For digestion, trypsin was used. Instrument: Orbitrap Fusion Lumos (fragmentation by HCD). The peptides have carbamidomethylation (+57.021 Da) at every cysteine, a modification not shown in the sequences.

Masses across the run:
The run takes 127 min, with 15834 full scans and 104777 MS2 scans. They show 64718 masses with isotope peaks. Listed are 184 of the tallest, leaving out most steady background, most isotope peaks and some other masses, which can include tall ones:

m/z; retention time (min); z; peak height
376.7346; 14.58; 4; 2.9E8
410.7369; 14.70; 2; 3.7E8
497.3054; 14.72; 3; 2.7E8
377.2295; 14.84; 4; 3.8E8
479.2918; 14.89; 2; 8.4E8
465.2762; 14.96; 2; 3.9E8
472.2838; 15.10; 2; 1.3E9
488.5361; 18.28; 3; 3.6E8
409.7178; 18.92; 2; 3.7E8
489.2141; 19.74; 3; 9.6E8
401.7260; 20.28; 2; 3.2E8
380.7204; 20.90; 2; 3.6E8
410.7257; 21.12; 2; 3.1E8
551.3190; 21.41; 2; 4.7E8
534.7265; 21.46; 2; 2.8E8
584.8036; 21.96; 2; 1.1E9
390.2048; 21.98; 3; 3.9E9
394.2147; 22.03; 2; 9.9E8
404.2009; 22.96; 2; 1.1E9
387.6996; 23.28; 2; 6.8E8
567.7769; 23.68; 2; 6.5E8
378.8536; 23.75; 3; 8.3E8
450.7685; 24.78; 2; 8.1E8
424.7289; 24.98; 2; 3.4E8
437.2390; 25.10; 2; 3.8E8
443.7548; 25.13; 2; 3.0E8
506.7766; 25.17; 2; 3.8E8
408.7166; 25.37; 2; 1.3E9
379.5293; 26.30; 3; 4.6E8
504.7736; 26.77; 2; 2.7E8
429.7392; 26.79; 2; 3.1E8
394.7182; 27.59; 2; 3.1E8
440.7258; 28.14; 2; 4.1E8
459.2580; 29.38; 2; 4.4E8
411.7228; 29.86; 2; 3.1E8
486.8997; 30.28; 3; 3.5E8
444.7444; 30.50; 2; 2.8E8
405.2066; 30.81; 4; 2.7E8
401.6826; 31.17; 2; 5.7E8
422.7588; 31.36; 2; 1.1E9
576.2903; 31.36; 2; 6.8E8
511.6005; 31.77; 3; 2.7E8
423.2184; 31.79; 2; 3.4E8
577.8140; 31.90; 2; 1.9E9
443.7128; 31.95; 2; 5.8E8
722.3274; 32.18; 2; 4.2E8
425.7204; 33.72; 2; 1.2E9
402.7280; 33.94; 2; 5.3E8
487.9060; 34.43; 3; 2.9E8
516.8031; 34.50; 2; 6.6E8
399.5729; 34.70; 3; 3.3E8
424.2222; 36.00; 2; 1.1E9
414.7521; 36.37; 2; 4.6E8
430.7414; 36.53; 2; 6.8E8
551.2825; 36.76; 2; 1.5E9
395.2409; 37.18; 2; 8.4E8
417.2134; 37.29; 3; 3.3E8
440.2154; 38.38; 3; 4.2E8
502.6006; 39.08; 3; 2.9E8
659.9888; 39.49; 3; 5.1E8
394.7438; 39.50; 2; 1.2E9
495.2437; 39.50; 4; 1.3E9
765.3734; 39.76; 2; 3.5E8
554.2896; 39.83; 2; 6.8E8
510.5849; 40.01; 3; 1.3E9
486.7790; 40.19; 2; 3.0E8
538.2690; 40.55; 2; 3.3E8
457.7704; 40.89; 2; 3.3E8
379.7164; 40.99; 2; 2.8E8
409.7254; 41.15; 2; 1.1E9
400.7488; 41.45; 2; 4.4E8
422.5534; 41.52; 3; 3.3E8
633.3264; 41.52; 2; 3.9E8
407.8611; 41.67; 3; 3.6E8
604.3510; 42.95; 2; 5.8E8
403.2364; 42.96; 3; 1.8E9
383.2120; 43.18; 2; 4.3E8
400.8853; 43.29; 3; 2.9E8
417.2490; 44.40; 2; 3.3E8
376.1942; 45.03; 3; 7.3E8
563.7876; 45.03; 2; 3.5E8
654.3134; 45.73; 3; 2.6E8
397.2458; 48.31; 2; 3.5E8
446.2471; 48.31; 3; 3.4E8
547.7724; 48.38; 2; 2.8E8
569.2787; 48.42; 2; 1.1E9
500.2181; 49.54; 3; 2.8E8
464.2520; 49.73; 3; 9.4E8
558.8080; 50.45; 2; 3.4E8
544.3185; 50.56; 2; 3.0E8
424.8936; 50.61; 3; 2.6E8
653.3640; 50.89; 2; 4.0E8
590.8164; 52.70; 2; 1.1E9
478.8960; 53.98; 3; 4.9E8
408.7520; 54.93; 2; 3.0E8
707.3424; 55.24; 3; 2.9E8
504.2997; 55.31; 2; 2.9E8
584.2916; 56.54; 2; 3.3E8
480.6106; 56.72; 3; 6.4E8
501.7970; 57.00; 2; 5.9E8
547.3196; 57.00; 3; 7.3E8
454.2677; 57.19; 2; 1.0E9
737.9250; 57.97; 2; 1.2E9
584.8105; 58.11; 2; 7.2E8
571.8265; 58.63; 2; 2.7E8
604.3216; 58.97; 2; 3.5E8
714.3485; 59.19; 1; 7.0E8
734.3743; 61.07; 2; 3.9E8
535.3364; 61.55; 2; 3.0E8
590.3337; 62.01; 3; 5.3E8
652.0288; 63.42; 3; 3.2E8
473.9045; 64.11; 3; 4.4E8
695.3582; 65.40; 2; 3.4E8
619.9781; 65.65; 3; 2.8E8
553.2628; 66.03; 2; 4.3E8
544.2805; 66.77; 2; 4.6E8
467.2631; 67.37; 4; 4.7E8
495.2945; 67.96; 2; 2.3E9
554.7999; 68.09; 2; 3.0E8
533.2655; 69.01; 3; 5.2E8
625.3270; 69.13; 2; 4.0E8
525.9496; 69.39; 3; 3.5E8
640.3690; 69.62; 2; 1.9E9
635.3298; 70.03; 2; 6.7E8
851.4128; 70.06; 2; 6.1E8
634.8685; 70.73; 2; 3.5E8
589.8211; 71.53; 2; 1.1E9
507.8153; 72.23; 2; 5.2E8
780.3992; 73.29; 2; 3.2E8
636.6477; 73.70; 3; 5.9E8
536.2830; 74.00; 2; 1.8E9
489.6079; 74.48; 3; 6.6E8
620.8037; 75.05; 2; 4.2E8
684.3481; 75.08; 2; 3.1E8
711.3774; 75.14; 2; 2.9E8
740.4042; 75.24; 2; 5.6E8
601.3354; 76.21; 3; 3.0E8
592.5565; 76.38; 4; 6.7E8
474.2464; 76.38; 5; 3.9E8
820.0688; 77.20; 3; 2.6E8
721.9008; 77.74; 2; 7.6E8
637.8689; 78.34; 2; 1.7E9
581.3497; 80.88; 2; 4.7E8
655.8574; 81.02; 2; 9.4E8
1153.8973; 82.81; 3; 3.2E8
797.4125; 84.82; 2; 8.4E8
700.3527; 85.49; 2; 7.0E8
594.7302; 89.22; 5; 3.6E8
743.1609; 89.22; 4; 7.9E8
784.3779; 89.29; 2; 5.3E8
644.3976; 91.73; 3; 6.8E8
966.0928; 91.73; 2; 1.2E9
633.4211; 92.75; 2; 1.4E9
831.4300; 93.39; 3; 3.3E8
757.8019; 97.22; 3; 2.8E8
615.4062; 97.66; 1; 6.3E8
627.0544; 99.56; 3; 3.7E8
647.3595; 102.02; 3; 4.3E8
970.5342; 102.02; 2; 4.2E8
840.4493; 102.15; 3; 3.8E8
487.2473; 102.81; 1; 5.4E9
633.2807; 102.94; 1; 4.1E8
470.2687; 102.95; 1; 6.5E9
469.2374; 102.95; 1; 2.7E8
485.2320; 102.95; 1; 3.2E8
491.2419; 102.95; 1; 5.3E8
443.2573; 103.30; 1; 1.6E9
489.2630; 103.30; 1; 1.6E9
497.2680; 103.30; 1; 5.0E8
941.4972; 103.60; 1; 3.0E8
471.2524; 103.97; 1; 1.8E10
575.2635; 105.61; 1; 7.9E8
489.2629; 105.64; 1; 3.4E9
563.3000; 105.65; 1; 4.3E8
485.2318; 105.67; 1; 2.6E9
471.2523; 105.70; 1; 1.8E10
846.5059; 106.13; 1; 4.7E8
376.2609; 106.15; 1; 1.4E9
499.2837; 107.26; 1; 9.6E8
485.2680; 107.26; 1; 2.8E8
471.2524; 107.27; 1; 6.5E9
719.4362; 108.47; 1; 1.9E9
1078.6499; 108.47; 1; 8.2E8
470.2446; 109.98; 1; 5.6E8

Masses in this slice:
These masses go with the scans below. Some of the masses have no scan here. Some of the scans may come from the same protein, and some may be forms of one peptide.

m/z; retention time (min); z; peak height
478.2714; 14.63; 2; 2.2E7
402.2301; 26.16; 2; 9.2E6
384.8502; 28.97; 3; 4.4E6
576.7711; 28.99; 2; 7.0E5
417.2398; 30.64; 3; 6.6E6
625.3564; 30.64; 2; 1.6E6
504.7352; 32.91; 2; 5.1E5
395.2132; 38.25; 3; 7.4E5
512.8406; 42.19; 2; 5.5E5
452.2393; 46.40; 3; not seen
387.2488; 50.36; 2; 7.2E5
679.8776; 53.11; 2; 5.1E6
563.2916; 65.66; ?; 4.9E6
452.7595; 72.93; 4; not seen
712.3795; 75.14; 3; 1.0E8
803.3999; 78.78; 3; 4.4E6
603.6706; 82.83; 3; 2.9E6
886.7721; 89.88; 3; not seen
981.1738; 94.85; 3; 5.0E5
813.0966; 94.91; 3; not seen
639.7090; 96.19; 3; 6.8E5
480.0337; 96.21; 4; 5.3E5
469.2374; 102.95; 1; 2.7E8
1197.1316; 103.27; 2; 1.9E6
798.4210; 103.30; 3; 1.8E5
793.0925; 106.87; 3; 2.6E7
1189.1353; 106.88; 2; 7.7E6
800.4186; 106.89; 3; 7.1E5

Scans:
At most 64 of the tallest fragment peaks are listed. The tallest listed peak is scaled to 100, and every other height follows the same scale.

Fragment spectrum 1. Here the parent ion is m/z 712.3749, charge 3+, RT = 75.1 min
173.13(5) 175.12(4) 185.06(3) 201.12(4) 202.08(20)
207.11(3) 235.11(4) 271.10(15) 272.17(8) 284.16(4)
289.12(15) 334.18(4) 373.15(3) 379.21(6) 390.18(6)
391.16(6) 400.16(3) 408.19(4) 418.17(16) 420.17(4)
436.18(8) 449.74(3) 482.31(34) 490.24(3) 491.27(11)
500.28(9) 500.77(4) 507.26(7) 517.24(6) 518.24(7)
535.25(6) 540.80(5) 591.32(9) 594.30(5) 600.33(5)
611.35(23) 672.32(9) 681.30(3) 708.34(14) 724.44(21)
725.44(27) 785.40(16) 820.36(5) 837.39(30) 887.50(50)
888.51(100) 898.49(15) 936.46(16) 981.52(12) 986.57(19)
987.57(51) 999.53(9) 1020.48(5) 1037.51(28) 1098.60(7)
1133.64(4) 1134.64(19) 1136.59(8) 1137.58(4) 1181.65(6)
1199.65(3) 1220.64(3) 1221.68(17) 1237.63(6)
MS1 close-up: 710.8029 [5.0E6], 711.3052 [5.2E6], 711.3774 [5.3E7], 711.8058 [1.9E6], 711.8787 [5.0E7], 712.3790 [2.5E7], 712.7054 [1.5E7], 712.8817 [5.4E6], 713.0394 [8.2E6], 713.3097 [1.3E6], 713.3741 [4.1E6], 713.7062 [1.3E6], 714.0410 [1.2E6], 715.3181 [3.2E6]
Peptide candidates:
#1 MRPATDILTVTVENSQGFR [90%]
Assignments:
y1 175.12
y3 379.21
b8++ 449.74
y4-NH3 490.24
b9-H2O++ 491.27
b10-H2O++ 540.80
b11-H2O++ 591.32
y5 594.30
b11++ 600.33
b6 672.32
y6 708.34
b7 785.40
y7-NH3 820.36
y7 837.39
b8 898.49
y8 936.46
b9-H2O 981.52
b9 999.53
y9-NH3 1020.48
y9 1037.51
b10 1098.60
b11-H2O 1181.65
b11 1199.65
y11 1237.63

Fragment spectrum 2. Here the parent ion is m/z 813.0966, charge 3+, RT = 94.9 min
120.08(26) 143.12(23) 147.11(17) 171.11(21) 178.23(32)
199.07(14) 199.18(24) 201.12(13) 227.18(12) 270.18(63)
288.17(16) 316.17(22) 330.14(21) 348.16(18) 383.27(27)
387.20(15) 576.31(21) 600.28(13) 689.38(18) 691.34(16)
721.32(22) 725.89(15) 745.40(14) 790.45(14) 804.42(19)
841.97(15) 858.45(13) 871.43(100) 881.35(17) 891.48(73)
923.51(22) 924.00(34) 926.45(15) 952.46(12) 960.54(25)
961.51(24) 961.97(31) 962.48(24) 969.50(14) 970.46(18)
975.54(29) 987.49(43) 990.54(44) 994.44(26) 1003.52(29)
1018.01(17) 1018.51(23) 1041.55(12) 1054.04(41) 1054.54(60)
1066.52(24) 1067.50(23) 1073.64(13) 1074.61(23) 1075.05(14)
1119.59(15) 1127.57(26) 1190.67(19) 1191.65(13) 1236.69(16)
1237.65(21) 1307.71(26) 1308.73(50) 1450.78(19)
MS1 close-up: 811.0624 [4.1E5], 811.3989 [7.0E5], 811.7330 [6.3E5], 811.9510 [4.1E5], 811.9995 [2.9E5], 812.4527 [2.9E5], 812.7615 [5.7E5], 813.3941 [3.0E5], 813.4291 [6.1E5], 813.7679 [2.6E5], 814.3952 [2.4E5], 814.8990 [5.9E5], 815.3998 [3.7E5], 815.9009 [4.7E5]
Peptide candidates:
#1 QNFNLQLEPYSLVTTLNSDLK [90%]
Assignments:
F immonium 120.08
y1 147.11
int(PYS-H2O) 330.14
int(PYS) 348.16
y7-NH3++ 387.20
y5 576.31
b5-NH3 600.28
y6 689.38
y13++ 725.89
b7 858.45
y8 891.48
b8-NH3 970.46
b8 987.49
y9 990.54
b9-H2O 1066.52
b9-NH3 1067.50
y11 1190.67
y13 1450.78

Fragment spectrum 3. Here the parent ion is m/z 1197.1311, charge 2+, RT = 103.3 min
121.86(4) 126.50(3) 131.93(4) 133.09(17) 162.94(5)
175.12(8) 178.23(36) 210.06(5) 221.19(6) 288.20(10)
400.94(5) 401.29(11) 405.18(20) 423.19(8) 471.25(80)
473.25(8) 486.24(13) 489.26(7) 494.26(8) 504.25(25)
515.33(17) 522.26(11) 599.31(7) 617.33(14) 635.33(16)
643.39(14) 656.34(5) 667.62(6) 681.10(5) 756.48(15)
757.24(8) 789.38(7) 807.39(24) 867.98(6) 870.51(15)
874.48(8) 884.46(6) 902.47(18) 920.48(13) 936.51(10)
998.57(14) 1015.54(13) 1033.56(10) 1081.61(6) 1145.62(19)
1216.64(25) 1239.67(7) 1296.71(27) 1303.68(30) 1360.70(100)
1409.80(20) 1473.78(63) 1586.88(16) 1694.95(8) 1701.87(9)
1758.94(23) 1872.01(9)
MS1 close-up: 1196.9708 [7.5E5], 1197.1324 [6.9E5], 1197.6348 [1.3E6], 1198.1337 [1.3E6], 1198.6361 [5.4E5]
Peptide candidates:
#1 ATYSVLGDILGSAM(ox)QNLQNLLR [99%]
Assignments:
y1 175.12
y2 288.20
y3 401.29
b4-H2O 405.18
b4 423.19
a5 494.26
b5-H2O 504.25
y4 515.33
b5 522.26
b6-H2O 617.33
b6 635.33
y5 643.39
y6 756.48
b8-H2O 789.38
b8 807.39
y7 870.51
b9-H2O 902.47
b9 920.48
y17++ 936.51
y8 998.57
b10-H2O 1015.54
b10 1033.56
y9-CH4SO 1081.61
y9 1145.62
y10 1216.64
y12-CH4SO 1296.71
y11 1303.68
y12 1360.70
y13-CH4SO 1409.80
y13 1473.78
y14 1586.88
y15 1701.87
y16 1758.94
y17 1872.01

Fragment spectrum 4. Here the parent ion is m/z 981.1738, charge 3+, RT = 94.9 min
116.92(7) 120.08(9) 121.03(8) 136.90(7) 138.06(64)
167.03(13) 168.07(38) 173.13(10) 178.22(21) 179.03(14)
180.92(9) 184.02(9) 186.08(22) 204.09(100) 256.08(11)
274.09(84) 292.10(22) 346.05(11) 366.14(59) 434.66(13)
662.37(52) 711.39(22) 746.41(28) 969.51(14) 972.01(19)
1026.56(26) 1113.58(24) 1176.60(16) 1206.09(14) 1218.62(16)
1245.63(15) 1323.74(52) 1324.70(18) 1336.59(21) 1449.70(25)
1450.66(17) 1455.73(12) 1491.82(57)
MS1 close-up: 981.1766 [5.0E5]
Peptide candidates:
#1 FPQPIQSFSSGCIPAPLSGPIDVLAEGR via the M+1 peak [60%]
Assignments:
F immonium 120.08
y13++ 662.37
b6 711.39
y15++ 746.41
y10 1026.56
y11 1113.58
y13 1323.74
b12 1336.59
b13 1449.70
y15 1491.82

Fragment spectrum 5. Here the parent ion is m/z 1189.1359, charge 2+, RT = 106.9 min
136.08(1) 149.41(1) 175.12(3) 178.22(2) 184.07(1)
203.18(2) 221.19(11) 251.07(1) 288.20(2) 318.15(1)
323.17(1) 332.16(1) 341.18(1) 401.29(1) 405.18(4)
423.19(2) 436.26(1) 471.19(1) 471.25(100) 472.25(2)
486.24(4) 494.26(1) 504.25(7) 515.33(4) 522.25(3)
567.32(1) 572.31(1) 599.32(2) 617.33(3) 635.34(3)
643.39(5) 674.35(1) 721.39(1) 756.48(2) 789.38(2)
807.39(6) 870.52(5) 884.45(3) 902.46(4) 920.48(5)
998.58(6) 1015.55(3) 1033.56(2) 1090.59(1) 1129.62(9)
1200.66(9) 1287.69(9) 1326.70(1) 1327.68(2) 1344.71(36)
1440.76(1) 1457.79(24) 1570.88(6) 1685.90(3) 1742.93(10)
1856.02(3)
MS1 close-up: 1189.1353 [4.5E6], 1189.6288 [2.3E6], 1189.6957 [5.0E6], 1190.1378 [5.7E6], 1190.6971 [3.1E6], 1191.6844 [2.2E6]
Against scan 3, this peptide measures about 15.99 Da lighter. Recurring here: that scan's y1, y2, y3, y4, y5, y6, y7 and y8. Shifted by that mass: that scan's y9 to 1129.62, y10 to 1200.66, y11 to 1287.69, y12 to 1344.71, y13 to 1457.79.
Peptide candidates:
#1 ATYSVLGDILGSAMQNLQNLLR [99%]
Assignments:
Y immonium 136.08
y1 175.12
y2 288.20
b3-H2O 318.15
y3 401.29
b4-H2O 405.18
b4 423.19
a5 494.26
b5-H2O 504.25
y4 515.33
b5 522.25
b6-H2O 617.33
b6 635.34
y5 643.39
b7-H2O 674.35
y6 756.48
b8-H2O 789.38
b8 807.39
y7 870.52
b9-H2O 902.46
b9 920.48
y8 998.58
b10-H2O 1015.55
b10 1033.56
b11 1090.59
y9 1129.62
y10 1200.66
y11 1287.69
y12-H2O 1326.70
y12-NH3 1327.68
y12 1344.71
y13-NH3 1440.76
y13 1457.79
y14 1570.88
y15 1685.90
y16 1742.93
y17 1856.02

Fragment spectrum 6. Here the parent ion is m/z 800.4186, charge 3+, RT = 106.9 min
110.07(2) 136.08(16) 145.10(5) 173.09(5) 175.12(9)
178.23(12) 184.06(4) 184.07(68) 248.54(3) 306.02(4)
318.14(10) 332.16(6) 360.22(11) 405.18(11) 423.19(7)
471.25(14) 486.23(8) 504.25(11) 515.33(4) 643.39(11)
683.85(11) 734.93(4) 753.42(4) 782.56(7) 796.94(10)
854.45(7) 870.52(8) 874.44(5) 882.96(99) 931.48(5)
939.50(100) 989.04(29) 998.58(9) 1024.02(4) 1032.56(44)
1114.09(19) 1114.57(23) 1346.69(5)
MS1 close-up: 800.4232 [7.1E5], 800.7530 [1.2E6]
Peptide candidates: not identified

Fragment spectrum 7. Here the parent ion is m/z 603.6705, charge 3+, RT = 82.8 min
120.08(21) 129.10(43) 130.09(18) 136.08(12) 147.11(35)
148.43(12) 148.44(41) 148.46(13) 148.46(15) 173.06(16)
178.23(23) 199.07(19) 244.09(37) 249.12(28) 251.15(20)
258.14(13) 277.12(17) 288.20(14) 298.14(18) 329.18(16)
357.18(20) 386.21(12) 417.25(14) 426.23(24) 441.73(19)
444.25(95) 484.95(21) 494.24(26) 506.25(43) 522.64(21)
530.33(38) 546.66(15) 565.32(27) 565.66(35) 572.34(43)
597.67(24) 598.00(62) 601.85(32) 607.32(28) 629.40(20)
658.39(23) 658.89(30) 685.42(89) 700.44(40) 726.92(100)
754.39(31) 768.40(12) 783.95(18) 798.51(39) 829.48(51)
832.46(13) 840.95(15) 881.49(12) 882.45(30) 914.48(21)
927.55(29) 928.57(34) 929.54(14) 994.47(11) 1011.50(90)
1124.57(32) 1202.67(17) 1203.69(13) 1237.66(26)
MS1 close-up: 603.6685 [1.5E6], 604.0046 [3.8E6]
Peptide candidates:
#1 N(deam)GAIHIFQEIIKPAEK [98%]
Assignments:
F immonium 120.08
y1-H2O 129.10
y1-NH3 130.09
y1 147.11
b2 173.06
b3 244.09
int(IH) 251.15
y2-H2O 258.14
int(PAE) 298.14
y3-H2O 329.18
b4 357.18
y4-H2O 426.23
b8++ 441.73
y4 444.25
b5 494.24
b9++ 506.25
y13+++ 522.64
y15+++ 565.32
y15+++ isotope 565.66
y5 572.34
precursor-H2O+++ 597.67
precursor-NH3+++ 598.00
y10++ 601.85
b6 607.32
y11++ 658.39
y11++ isotope 658.89
y6 685.42
y12++ 726.92
b7 754.39
y7 798.51
b8 882.45
y8 927.55
b9-NH3 994.47
b9 1011.50
b10 1124.57
y10 1202.67
b11 1237.66

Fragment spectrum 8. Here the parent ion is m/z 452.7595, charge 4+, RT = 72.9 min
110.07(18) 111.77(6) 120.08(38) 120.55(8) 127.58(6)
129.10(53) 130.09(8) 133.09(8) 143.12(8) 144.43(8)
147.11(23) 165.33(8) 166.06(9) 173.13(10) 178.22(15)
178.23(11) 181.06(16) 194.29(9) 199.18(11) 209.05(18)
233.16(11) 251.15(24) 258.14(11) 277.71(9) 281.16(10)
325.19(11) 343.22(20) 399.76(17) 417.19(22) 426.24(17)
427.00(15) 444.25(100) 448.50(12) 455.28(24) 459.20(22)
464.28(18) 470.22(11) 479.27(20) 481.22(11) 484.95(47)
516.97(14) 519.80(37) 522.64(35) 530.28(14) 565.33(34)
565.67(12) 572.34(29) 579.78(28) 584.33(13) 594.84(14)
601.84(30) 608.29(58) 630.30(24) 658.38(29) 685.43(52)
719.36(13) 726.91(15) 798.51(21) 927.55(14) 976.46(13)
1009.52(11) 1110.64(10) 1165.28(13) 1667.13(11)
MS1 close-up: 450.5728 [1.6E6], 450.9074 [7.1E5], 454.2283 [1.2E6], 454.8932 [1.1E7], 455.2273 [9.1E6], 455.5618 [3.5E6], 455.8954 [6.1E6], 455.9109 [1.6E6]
Against scan 7, this peptide measures about 0.98 Da lighter. Shared peaks include that scan's y6, y7, y8, y10++, y11++, y12++, y13+++ and y15+++.
Peptide candidates:
#1 NGAIHIFQEIIKPAEK [99%]
Assignments:
H immonium 110.07
F immonium 120.08
y1-H2O 129.10
y1-NH3 130.09
y1 147.11
int(IH) 251.15
y2-H2O 258.14
y6++ 343.22
y7++ 399.76
y4-H2O 426.24
y4 444.25
precursor-NH3++++ 448.50
y8-H2O++ 455.28
y8++ 464.28
y12+++ 484.95
y9-NH3++ 519.80
y13+++ 522.64
y15+++ 565.33
y5 572.34
y10++ 601.84
y11++ 658.38
y6 685.43
y12++ 726.91
y7 798.51
y8 927.55

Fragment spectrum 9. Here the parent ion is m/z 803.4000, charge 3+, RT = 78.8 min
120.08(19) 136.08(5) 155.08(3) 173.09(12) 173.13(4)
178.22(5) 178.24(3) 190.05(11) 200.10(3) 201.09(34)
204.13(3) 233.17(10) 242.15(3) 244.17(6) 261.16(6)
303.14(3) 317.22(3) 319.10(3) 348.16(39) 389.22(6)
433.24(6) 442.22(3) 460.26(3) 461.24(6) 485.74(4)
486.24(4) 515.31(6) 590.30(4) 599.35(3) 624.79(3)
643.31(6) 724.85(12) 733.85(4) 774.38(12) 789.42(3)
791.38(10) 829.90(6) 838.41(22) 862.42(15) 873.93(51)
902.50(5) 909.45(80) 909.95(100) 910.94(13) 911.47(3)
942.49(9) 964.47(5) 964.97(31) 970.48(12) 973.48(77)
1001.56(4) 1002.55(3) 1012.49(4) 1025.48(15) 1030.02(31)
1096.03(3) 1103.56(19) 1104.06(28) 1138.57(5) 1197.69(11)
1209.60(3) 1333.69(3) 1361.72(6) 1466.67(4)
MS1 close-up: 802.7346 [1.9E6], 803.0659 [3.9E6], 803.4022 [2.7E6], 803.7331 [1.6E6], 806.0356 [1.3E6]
Peptide candidates:
#1 TVTLQGNLDPCALYASEEEIGK [90%]
Assignments:
Y immonium 136.08
a2 173.13
y2 204.13
y3 317.22
y13-H2O++ 724.85
y13++ 733.85
y7 791.38
y8 862.42
b9 942.49
y9 1025.48
y20-NH3++ 1096.03
y10 1138.57
y11 1209.60
y13 1466.67
Probable second peptide in the scan: AEFLQAAQVTVYDYYEPSRR, charge 3, m/z 802.73; its peaks: b2 201.09, b3 348.16, b4 461.24, y4 515.31, y7 970.48

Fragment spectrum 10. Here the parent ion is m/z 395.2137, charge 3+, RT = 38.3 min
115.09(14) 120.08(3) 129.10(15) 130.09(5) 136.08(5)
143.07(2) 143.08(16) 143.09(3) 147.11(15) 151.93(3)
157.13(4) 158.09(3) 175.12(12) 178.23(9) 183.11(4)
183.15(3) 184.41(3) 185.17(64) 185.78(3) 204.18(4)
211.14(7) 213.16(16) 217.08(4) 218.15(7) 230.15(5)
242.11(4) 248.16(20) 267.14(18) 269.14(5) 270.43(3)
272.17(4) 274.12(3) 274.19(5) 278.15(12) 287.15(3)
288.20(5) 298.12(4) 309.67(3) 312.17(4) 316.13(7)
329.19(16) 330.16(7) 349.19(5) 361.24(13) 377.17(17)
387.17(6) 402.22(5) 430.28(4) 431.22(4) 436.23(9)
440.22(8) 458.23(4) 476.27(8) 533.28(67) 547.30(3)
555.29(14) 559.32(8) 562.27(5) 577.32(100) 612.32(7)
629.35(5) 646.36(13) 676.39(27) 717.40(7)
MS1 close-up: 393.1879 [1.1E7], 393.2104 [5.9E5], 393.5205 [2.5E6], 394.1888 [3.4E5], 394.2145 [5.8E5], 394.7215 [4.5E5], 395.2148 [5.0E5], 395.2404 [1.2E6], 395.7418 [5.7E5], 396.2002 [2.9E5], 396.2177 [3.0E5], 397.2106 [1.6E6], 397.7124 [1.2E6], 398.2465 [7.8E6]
Peptide candidates:
#1 KICLNPEGPR [90%]
Assignments:
y1-NH3 158.09
y1 175.12
y5-H2O++ 269.14
y2 272.17
y5++ 278.15
y3-NH3 312.17
y3 329.19
b3 402.22
y4-H2O 440.22
y4 458.23
y5 555.29
b5-NH3 612.32
b5 629.35

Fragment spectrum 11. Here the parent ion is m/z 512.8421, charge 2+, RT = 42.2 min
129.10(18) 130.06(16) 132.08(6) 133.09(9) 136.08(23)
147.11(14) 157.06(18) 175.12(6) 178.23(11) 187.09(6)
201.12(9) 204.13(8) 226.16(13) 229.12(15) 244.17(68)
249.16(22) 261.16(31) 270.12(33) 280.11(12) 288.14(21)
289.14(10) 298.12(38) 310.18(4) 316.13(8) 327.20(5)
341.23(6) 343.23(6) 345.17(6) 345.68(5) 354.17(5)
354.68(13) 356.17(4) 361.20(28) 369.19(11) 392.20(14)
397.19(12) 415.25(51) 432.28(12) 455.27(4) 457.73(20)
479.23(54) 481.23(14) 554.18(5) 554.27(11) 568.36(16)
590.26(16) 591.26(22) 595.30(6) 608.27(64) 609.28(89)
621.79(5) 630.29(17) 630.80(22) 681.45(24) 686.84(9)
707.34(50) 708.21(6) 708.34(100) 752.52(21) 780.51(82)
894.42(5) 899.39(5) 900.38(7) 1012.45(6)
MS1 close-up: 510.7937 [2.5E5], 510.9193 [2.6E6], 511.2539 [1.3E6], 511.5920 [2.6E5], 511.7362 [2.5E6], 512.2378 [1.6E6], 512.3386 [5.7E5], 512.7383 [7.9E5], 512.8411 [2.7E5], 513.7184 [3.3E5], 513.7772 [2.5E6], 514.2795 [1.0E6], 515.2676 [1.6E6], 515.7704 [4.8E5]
Peptide candidates:
#1 RVAQIIVPK via the M+1 peak [99%]
Assignments:
y1-H2O 129.10
y1 147.11
y2-H2O 226.16
y2 244.17
b6++ 341.23
y3 343.23
b4 455.27
b5 568.36
b6 681.45
a7 752.52
b7 780.51

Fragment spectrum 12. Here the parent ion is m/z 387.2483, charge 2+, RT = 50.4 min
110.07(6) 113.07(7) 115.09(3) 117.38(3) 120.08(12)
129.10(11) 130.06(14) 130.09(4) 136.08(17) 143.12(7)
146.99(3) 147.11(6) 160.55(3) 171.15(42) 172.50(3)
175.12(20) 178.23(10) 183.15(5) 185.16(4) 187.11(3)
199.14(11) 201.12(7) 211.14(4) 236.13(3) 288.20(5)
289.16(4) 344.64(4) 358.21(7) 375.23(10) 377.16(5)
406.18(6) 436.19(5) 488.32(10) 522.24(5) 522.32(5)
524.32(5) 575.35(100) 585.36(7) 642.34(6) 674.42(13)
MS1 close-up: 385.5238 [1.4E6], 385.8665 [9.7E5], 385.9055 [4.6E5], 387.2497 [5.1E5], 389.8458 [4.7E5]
Peptide candidates:
#1 VVSISLR [99%]
Assignments:
a2 171.15
y1 175.12
int(VS) 187.11
b2 199.14
int(SI) 201.12
y2 288.20
y3-NH3 358.21
y3 375.23
y4 488.32
y5 575.35
y6 674.42

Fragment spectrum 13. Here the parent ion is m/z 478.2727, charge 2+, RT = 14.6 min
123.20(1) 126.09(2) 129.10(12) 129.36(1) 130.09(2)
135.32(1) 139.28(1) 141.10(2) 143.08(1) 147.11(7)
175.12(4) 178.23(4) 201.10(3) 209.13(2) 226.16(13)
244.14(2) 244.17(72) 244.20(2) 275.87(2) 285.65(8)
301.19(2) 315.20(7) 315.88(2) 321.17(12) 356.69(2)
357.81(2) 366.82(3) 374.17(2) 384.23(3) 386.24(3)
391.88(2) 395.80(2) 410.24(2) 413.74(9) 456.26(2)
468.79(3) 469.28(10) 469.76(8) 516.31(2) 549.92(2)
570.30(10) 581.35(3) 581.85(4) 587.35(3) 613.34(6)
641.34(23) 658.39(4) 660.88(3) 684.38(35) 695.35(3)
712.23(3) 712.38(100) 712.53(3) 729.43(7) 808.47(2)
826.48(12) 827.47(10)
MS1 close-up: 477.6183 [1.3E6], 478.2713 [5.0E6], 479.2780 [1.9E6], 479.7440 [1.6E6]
Peptide candidates:
#1 RSTPQAAPK [75%]
Assignments:
y1-H2O 129.10
y1-NH3 130.09
int(AA) 143.08
y1 147.11
y2-H2O 226.16
b2 244.14
y2 244.17
b5++ 285.65
y3 315.20
b6++ 321.17
b7++ 356.69
y4 386.24
precursor-NH3++ 469.76
b5 570.30
b6 641.34
a7 684.38
b7-NH3 695.35
b7 712.38

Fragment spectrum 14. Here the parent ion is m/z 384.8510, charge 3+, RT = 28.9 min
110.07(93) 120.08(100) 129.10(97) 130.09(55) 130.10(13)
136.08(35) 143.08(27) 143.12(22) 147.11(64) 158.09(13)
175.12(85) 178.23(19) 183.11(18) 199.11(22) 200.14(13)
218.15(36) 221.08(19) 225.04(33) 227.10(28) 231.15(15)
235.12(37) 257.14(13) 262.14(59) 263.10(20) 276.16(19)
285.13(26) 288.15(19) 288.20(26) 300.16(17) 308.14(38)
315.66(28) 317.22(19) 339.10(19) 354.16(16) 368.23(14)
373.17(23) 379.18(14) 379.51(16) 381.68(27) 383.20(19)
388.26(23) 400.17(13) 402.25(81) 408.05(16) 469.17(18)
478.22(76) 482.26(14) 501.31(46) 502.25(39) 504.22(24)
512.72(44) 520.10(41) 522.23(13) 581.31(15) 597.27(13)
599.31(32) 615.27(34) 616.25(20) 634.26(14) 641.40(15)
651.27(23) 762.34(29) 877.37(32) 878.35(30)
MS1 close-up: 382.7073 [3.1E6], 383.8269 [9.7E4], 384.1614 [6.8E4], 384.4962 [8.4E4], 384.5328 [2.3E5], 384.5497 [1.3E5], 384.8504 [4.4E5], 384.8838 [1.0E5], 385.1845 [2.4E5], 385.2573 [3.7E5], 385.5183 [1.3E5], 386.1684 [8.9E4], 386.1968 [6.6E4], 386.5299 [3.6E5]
Peptide candidates:
#1 KFDFHSEDK [99%]
Assignments:
H immonium 110.07
F immonium 120.08
y1-H2O 129.10
y1-NH3 130.09
y1 147.11
y2 262.14
y5++ 308.14
y3-H2O 373.17
precursor-NH3+++ 379.18
precursor-NH3+++ isotope 379.51
b6++ 381.68
int(HSED) 469.17
y4 478.22
y8++ 512.72
y5-H2O 597.27
y5 615.27
b6 762.34
y7 877.37

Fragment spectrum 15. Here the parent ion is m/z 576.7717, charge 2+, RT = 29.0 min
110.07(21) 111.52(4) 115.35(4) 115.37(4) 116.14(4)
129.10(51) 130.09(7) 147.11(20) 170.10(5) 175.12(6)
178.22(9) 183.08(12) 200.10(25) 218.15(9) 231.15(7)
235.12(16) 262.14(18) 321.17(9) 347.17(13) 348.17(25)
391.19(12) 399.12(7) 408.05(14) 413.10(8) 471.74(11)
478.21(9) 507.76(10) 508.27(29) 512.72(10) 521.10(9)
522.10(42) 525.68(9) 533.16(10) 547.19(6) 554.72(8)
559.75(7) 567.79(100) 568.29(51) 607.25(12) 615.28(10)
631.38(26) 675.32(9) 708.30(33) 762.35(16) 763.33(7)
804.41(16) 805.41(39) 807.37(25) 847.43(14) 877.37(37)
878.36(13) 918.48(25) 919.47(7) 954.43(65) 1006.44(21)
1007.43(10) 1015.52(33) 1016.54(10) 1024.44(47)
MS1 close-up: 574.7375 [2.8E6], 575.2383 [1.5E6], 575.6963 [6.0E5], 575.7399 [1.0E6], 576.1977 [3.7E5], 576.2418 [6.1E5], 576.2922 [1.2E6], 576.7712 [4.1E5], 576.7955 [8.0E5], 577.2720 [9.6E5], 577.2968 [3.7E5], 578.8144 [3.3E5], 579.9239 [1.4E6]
The same neutral mass as scan 14, in a different charge state and at about the same time. Recurring here: scan 14's b6, y1, y2, y4, y5, y7 and y8++.
Peptide candidates:
#1 KFDFHSEDK [99%]
Assignments:
H immonium 110.07
y1-H2O 129.10
y1-NH3 130.09
y1 147.11
y2 262.14
b3 391.19
y4 478.21
y8++ 512.72
y5 615.28
b5 675.32
b6 762.35
y7 877.37
b8 1006.44
y8-NH3 1007.43
y8 1024.44
Probable second peptide in the scan: AQFVTCGQDK, charge 2, m/z 577.27; its peaks: b2 200.10, b3 347.17, y5 607.25, y6 708.30, y7 807.37, y8 954.43

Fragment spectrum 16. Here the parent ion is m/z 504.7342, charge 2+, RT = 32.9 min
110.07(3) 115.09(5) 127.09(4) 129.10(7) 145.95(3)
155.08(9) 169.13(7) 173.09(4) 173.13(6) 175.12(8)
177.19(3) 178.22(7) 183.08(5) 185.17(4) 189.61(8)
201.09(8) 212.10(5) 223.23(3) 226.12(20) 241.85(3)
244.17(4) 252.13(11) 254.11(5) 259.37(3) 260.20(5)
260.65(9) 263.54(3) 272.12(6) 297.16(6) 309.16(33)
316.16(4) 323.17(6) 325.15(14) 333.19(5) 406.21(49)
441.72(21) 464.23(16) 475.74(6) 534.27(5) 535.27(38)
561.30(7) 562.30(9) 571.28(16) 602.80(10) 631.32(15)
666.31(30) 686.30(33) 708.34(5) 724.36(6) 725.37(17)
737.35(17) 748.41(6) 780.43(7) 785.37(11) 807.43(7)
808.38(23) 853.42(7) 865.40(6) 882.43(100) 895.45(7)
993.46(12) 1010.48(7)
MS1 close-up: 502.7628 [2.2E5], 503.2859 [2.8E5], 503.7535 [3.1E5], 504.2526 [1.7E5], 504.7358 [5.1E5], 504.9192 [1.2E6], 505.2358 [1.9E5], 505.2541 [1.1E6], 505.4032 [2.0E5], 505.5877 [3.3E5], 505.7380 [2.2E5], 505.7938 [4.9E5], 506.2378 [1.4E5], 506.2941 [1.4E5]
Peptide candidates:
#1 EAAAMAMASR [99%]
Assignments:
a2 173.09
y1 175.12
b2-H2O 183.08
b2 201.09
b3-H2O 254.11
b3 272.12
y3-NH3 316.16
b4-H2O 325.15
y3 333.19
y4 464.23
y5 535.27
y6 666.31
y7 737.35
y8 808.38

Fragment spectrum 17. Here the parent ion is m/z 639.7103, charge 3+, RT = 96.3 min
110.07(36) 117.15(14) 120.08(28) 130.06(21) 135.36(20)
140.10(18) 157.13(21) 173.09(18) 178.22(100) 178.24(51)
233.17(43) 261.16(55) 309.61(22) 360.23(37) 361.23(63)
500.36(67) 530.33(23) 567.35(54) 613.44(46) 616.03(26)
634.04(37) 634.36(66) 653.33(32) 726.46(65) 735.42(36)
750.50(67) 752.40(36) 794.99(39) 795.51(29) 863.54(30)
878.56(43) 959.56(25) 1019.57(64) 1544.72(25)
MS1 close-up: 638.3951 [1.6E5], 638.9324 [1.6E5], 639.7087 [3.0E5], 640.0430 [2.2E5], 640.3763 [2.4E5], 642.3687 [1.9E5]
Peptide candidates:
#1 AEQHFLSILQHLLLVR [90%]
Assignments:
H immonium 110.07
F immonium 120.08
a2 173.09
y4 500.36
y13+++ 530.33
y5 613.44
y15+++ 616.03
precursor-NH3+++ 634.04
y12++ 726.46
y6 750.50
y13++ 794.99
y7 878.56

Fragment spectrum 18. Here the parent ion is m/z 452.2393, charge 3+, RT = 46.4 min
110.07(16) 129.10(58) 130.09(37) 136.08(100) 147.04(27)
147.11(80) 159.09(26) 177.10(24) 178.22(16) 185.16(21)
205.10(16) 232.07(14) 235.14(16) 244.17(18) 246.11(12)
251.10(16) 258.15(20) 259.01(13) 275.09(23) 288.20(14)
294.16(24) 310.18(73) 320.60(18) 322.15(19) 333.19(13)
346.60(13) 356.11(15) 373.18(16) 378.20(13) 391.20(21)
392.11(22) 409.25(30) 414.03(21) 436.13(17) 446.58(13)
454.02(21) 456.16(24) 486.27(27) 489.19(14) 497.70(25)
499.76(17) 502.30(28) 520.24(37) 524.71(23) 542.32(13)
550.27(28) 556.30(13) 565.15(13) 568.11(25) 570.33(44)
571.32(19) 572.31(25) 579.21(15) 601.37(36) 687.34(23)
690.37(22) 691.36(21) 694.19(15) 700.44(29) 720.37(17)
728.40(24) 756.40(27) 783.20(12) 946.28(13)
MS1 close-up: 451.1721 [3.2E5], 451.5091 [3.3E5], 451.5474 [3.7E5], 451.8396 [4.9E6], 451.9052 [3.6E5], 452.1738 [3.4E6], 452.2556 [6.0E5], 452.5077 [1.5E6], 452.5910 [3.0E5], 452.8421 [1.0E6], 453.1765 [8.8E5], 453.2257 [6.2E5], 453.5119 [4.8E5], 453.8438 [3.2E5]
Peptide candidates: no reliable match

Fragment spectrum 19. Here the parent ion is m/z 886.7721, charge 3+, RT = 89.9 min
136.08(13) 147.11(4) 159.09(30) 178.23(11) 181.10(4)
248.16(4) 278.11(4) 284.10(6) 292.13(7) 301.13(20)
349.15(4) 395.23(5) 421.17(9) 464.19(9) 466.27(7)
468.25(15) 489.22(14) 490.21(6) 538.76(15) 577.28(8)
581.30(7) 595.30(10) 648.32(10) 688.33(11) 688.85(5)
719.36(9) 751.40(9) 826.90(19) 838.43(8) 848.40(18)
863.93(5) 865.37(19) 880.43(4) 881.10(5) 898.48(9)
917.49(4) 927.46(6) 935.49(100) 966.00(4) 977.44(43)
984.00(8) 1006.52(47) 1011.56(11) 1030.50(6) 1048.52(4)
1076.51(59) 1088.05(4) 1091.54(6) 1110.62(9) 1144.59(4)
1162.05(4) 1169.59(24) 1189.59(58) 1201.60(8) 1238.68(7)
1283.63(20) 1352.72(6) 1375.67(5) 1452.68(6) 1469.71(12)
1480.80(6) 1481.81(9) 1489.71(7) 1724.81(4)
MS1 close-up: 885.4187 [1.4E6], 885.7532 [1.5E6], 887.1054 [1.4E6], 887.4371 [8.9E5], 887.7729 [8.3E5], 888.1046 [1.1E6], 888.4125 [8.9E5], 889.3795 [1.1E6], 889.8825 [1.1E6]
Peptide candidates:
#1 HYYIAAEEVIWNYAPSGIDAFTK [99%]
Assignments:
Y immonium 136.08
y1 147.11
W immonium 159.09
y2 248.16
int(NY) 278.11
b2 301.13
int(NYA) 349.15
y3 395.23
b3 464.19
y4 466.27
y9++ 468.25
b8++ 489.22
b9++ 538.76
b4 577.28
y5 581.30
b10++ 595.30
b5 648.32
b11++ 688.33
b6 719.36
y7 751.40
b13++ 826.90
y8 838.43
b7 848.40
precursor-NH3+++ 881.10
y9 935.49
b8 977.44
y10 1006.52
b18-H2O++ 1030.50
b9 1076.51
y11 1169.59
b10 1189.59
y12 1283.63
b11 1375.67
y13-NH3 1452.68
y13 1469.71
b12 1489.71

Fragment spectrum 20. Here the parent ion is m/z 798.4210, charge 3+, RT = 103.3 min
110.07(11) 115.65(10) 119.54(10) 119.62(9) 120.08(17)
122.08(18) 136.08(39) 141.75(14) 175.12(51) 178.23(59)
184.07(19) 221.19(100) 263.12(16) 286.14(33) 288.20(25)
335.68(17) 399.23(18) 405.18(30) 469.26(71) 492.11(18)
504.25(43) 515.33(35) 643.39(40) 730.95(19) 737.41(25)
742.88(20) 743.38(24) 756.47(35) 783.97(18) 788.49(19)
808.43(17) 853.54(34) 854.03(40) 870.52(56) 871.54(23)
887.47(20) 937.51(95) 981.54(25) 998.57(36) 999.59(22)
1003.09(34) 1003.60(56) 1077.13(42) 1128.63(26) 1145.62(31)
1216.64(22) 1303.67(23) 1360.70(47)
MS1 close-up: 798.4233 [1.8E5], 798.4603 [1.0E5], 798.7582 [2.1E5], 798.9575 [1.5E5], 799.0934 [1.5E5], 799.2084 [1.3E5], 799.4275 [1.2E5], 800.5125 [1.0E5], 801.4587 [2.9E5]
Same neutral mass as scan 3, at another charge and at about the same time. Recurring here: that scan's y5, y6, y7, y8, y9, y10, y11 and y12.
Peptide candidates:
#1 ATYSVLGDILGSAM(ox)QNLQNLLR [99%]
Assignments:
Y immonium 136.08
y1 175.12
int(LGD) 286.14
y2 288.20
int(LGDI) 399.23
b4-H2O 405.18
b5-H2O 504.25
y4 515.33
y5 643.39
y13++ 737.41
y6 756.47
y7 870.52
y8-NH3 981.54
y8 998.57
y9 1145.62
y10 1216.64
y11 1303.67
y12 1360.70

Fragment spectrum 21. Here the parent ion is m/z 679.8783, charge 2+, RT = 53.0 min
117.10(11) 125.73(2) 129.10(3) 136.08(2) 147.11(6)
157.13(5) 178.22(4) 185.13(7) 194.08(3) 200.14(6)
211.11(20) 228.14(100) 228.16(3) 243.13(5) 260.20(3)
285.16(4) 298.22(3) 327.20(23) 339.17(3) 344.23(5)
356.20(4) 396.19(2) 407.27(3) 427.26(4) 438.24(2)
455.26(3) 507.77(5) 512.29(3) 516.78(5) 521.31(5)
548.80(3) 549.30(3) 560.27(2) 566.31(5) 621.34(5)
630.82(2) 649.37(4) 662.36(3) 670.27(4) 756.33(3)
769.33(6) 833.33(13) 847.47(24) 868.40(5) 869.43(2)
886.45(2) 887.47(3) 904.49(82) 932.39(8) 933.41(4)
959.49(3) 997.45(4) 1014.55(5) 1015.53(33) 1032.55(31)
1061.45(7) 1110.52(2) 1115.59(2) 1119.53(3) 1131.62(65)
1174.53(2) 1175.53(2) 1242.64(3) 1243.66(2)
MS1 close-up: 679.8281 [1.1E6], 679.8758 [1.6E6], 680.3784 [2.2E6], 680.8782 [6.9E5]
Peptide candidates:
#1 VQVQGPTQNFIK [99%]
Assignments:
y1-H2O 129.10
y1 147.11
a2 200.14
b2-NH3 211.11
b2 228.14
y2 260.20
int(VQG) 285.16
b3 327.20
int(QVQ) 356.20
y3 407.27
b4-NH3 438.24
b4 455.26
y9-H2O++ 507.77
b5 512.29
y9++ 516.78
y4 521.31
y10++ 566.31
y11-H2O++ 621.34
y5 649.37
y7 847.47
y8-NH3 887.47
y8 904.49
y9-NH3 1015.53
y9 1032.55
y10 1131.62

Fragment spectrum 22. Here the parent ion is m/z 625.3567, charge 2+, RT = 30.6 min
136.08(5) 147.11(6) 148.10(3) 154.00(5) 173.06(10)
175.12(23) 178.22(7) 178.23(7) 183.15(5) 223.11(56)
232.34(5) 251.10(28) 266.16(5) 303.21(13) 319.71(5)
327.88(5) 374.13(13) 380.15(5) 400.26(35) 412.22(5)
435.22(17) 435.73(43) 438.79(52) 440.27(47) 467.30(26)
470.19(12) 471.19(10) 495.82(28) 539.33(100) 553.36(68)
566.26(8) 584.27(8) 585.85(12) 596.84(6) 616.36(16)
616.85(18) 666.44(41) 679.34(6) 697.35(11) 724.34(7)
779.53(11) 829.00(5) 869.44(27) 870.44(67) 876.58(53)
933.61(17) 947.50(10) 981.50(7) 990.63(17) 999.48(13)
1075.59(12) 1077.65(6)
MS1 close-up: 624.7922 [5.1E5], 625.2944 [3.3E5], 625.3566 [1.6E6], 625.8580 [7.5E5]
Peptide candidates:
#1 GDSGGPLIIHKR [99%]
Assignments:
b2 173.06
y1 175.12
int(HK) 266.16
y2 303.21
b5 374.13
y7++ 438.79
y3 440.27
y8++ 467.30
b6 471.19
y9++ 495.82
y10++ 539.33
y4 553.36
b7-H2O 566.26
b7 584.27
y11++ 596.84
precursor-H2O++ 616.36
precursor-H2O++ isotope 616.85
y5 666.44
b8-H2O 679.34
b8 697.35
y6 779.53
y7 876.58
y8 933.61
b10 947.50
y9 990.63
b11 1075.59
y10 1077.65

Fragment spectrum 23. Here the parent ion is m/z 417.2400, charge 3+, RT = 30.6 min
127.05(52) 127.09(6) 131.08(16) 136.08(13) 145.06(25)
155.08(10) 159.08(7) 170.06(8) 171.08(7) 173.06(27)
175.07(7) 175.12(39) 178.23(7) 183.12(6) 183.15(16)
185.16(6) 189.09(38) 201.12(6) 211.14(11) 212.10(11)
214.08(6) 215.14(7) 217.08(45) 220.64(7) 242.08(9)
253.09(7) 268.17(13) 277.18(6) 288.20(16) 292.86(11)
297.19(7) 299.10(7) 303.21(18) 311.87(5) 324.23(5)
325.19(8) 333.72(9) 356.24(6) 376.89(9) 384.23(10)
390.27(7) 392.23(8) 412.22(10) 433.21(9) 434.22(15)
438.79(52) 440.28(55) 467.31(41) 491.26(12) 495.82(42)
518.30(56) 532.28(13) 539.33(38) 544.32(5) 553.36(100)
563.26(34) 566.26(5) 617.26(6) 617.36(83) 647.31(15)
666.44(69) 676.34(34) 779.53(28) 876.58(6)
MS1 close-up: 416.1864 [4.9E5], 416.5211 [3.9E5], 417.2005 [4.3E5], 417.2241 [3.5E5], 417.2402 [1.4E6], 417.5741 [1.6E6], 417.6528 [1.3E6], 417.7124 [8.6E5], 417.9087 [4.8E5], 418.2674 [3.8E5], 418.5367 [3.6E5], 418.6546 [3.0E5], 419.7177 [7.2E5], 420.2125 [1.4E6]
Same neutral mass as scan 22, at another charge and at about the same time. The peaks in common include that scan's y4, y5, y6, y7, y7++, y8++, y9++ and y10++.
Peptide candidates:
#1 GDSGGPLIIHKR [99%]
Assignments:
int(GP-CO) 127.09
a2 145.06
int(GP) 155.08
b2 173.06
y1 175.12
int(PL-CO) 183.15
int(PL) 211.14
int(GGP) 212.10
y3++ 220.64
b3-H2O 242.08
int(GPL) 268.17
y4++ 277.18
b4-H2O 299.10
y2 303.21
int(PLI) 324.23
int(GGPL) 325.19
y5++ 333.72
y6++ 390.27
y7++ 438.79
y3 440.28
y8++ 467.31
y9++ 495.82
y10++ 539.33
y4 553.36
b7-H2O 566.26
y5 666.44
y6 779.53
y7 876.58

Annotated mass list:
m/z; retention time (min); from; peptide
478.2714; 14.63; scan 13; RSTPQAAPK (uncertain)
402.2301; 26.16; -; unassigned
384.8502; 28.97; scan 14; KFDFHSEDK
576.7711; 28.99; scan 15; KFDFHSEDK
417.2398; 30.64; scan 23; GDSGGPLIIHKR
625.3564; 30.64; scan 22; GDSGGPLIIHKR
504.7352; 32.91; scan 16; EAAAMAMASR
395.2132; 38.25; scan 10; KICLNPEGPR
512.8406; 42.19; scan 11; RVAQIIVPK via the M+1 peak
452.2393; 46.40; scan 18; unassigned
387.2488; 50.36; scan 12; VVSISLR
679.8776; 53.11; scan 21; VQVQGPTQNFIK
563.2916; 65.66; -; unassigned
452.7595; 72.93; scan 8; NGAIHIFQEIIKPAEK
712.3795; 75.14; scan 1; MRPATDILTVTVENSQGFR
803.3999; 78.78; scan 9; TVTLQGNLDPCALYASEEEIGK
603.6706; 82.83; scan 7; N(deam)GAIHIFQEIIKPAEK
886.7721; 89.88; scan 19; HYYIAAEEVIWNYAPSGIDAFTK
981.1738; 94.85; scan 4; FPQPIQSFSSGCIPAPLSGPIDVLAEGR via the M+1 peak (uncertain)
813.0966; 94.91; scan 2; QNFNLQLEPYSLVTTLNSDLK
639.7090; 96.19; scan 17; AEQHFLSILQHLLLVR
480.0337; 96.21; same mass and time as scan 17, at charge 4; AEQHFLSILQHLLLVR
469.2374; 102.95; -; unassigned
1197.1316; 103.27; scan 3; ATYSVLGDILGSAM(ox)QNLQNLLR
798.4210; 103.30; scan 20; ATYSVLGDILGSAM(ox)QNLQNLLR
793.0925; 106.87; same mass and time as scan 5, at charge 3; ATYSVLGDILGSAMQNLQNLLR
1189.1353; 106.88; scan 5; ATYSVLGDILGSAMQNLQNLLR
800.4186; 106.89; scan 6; unassigned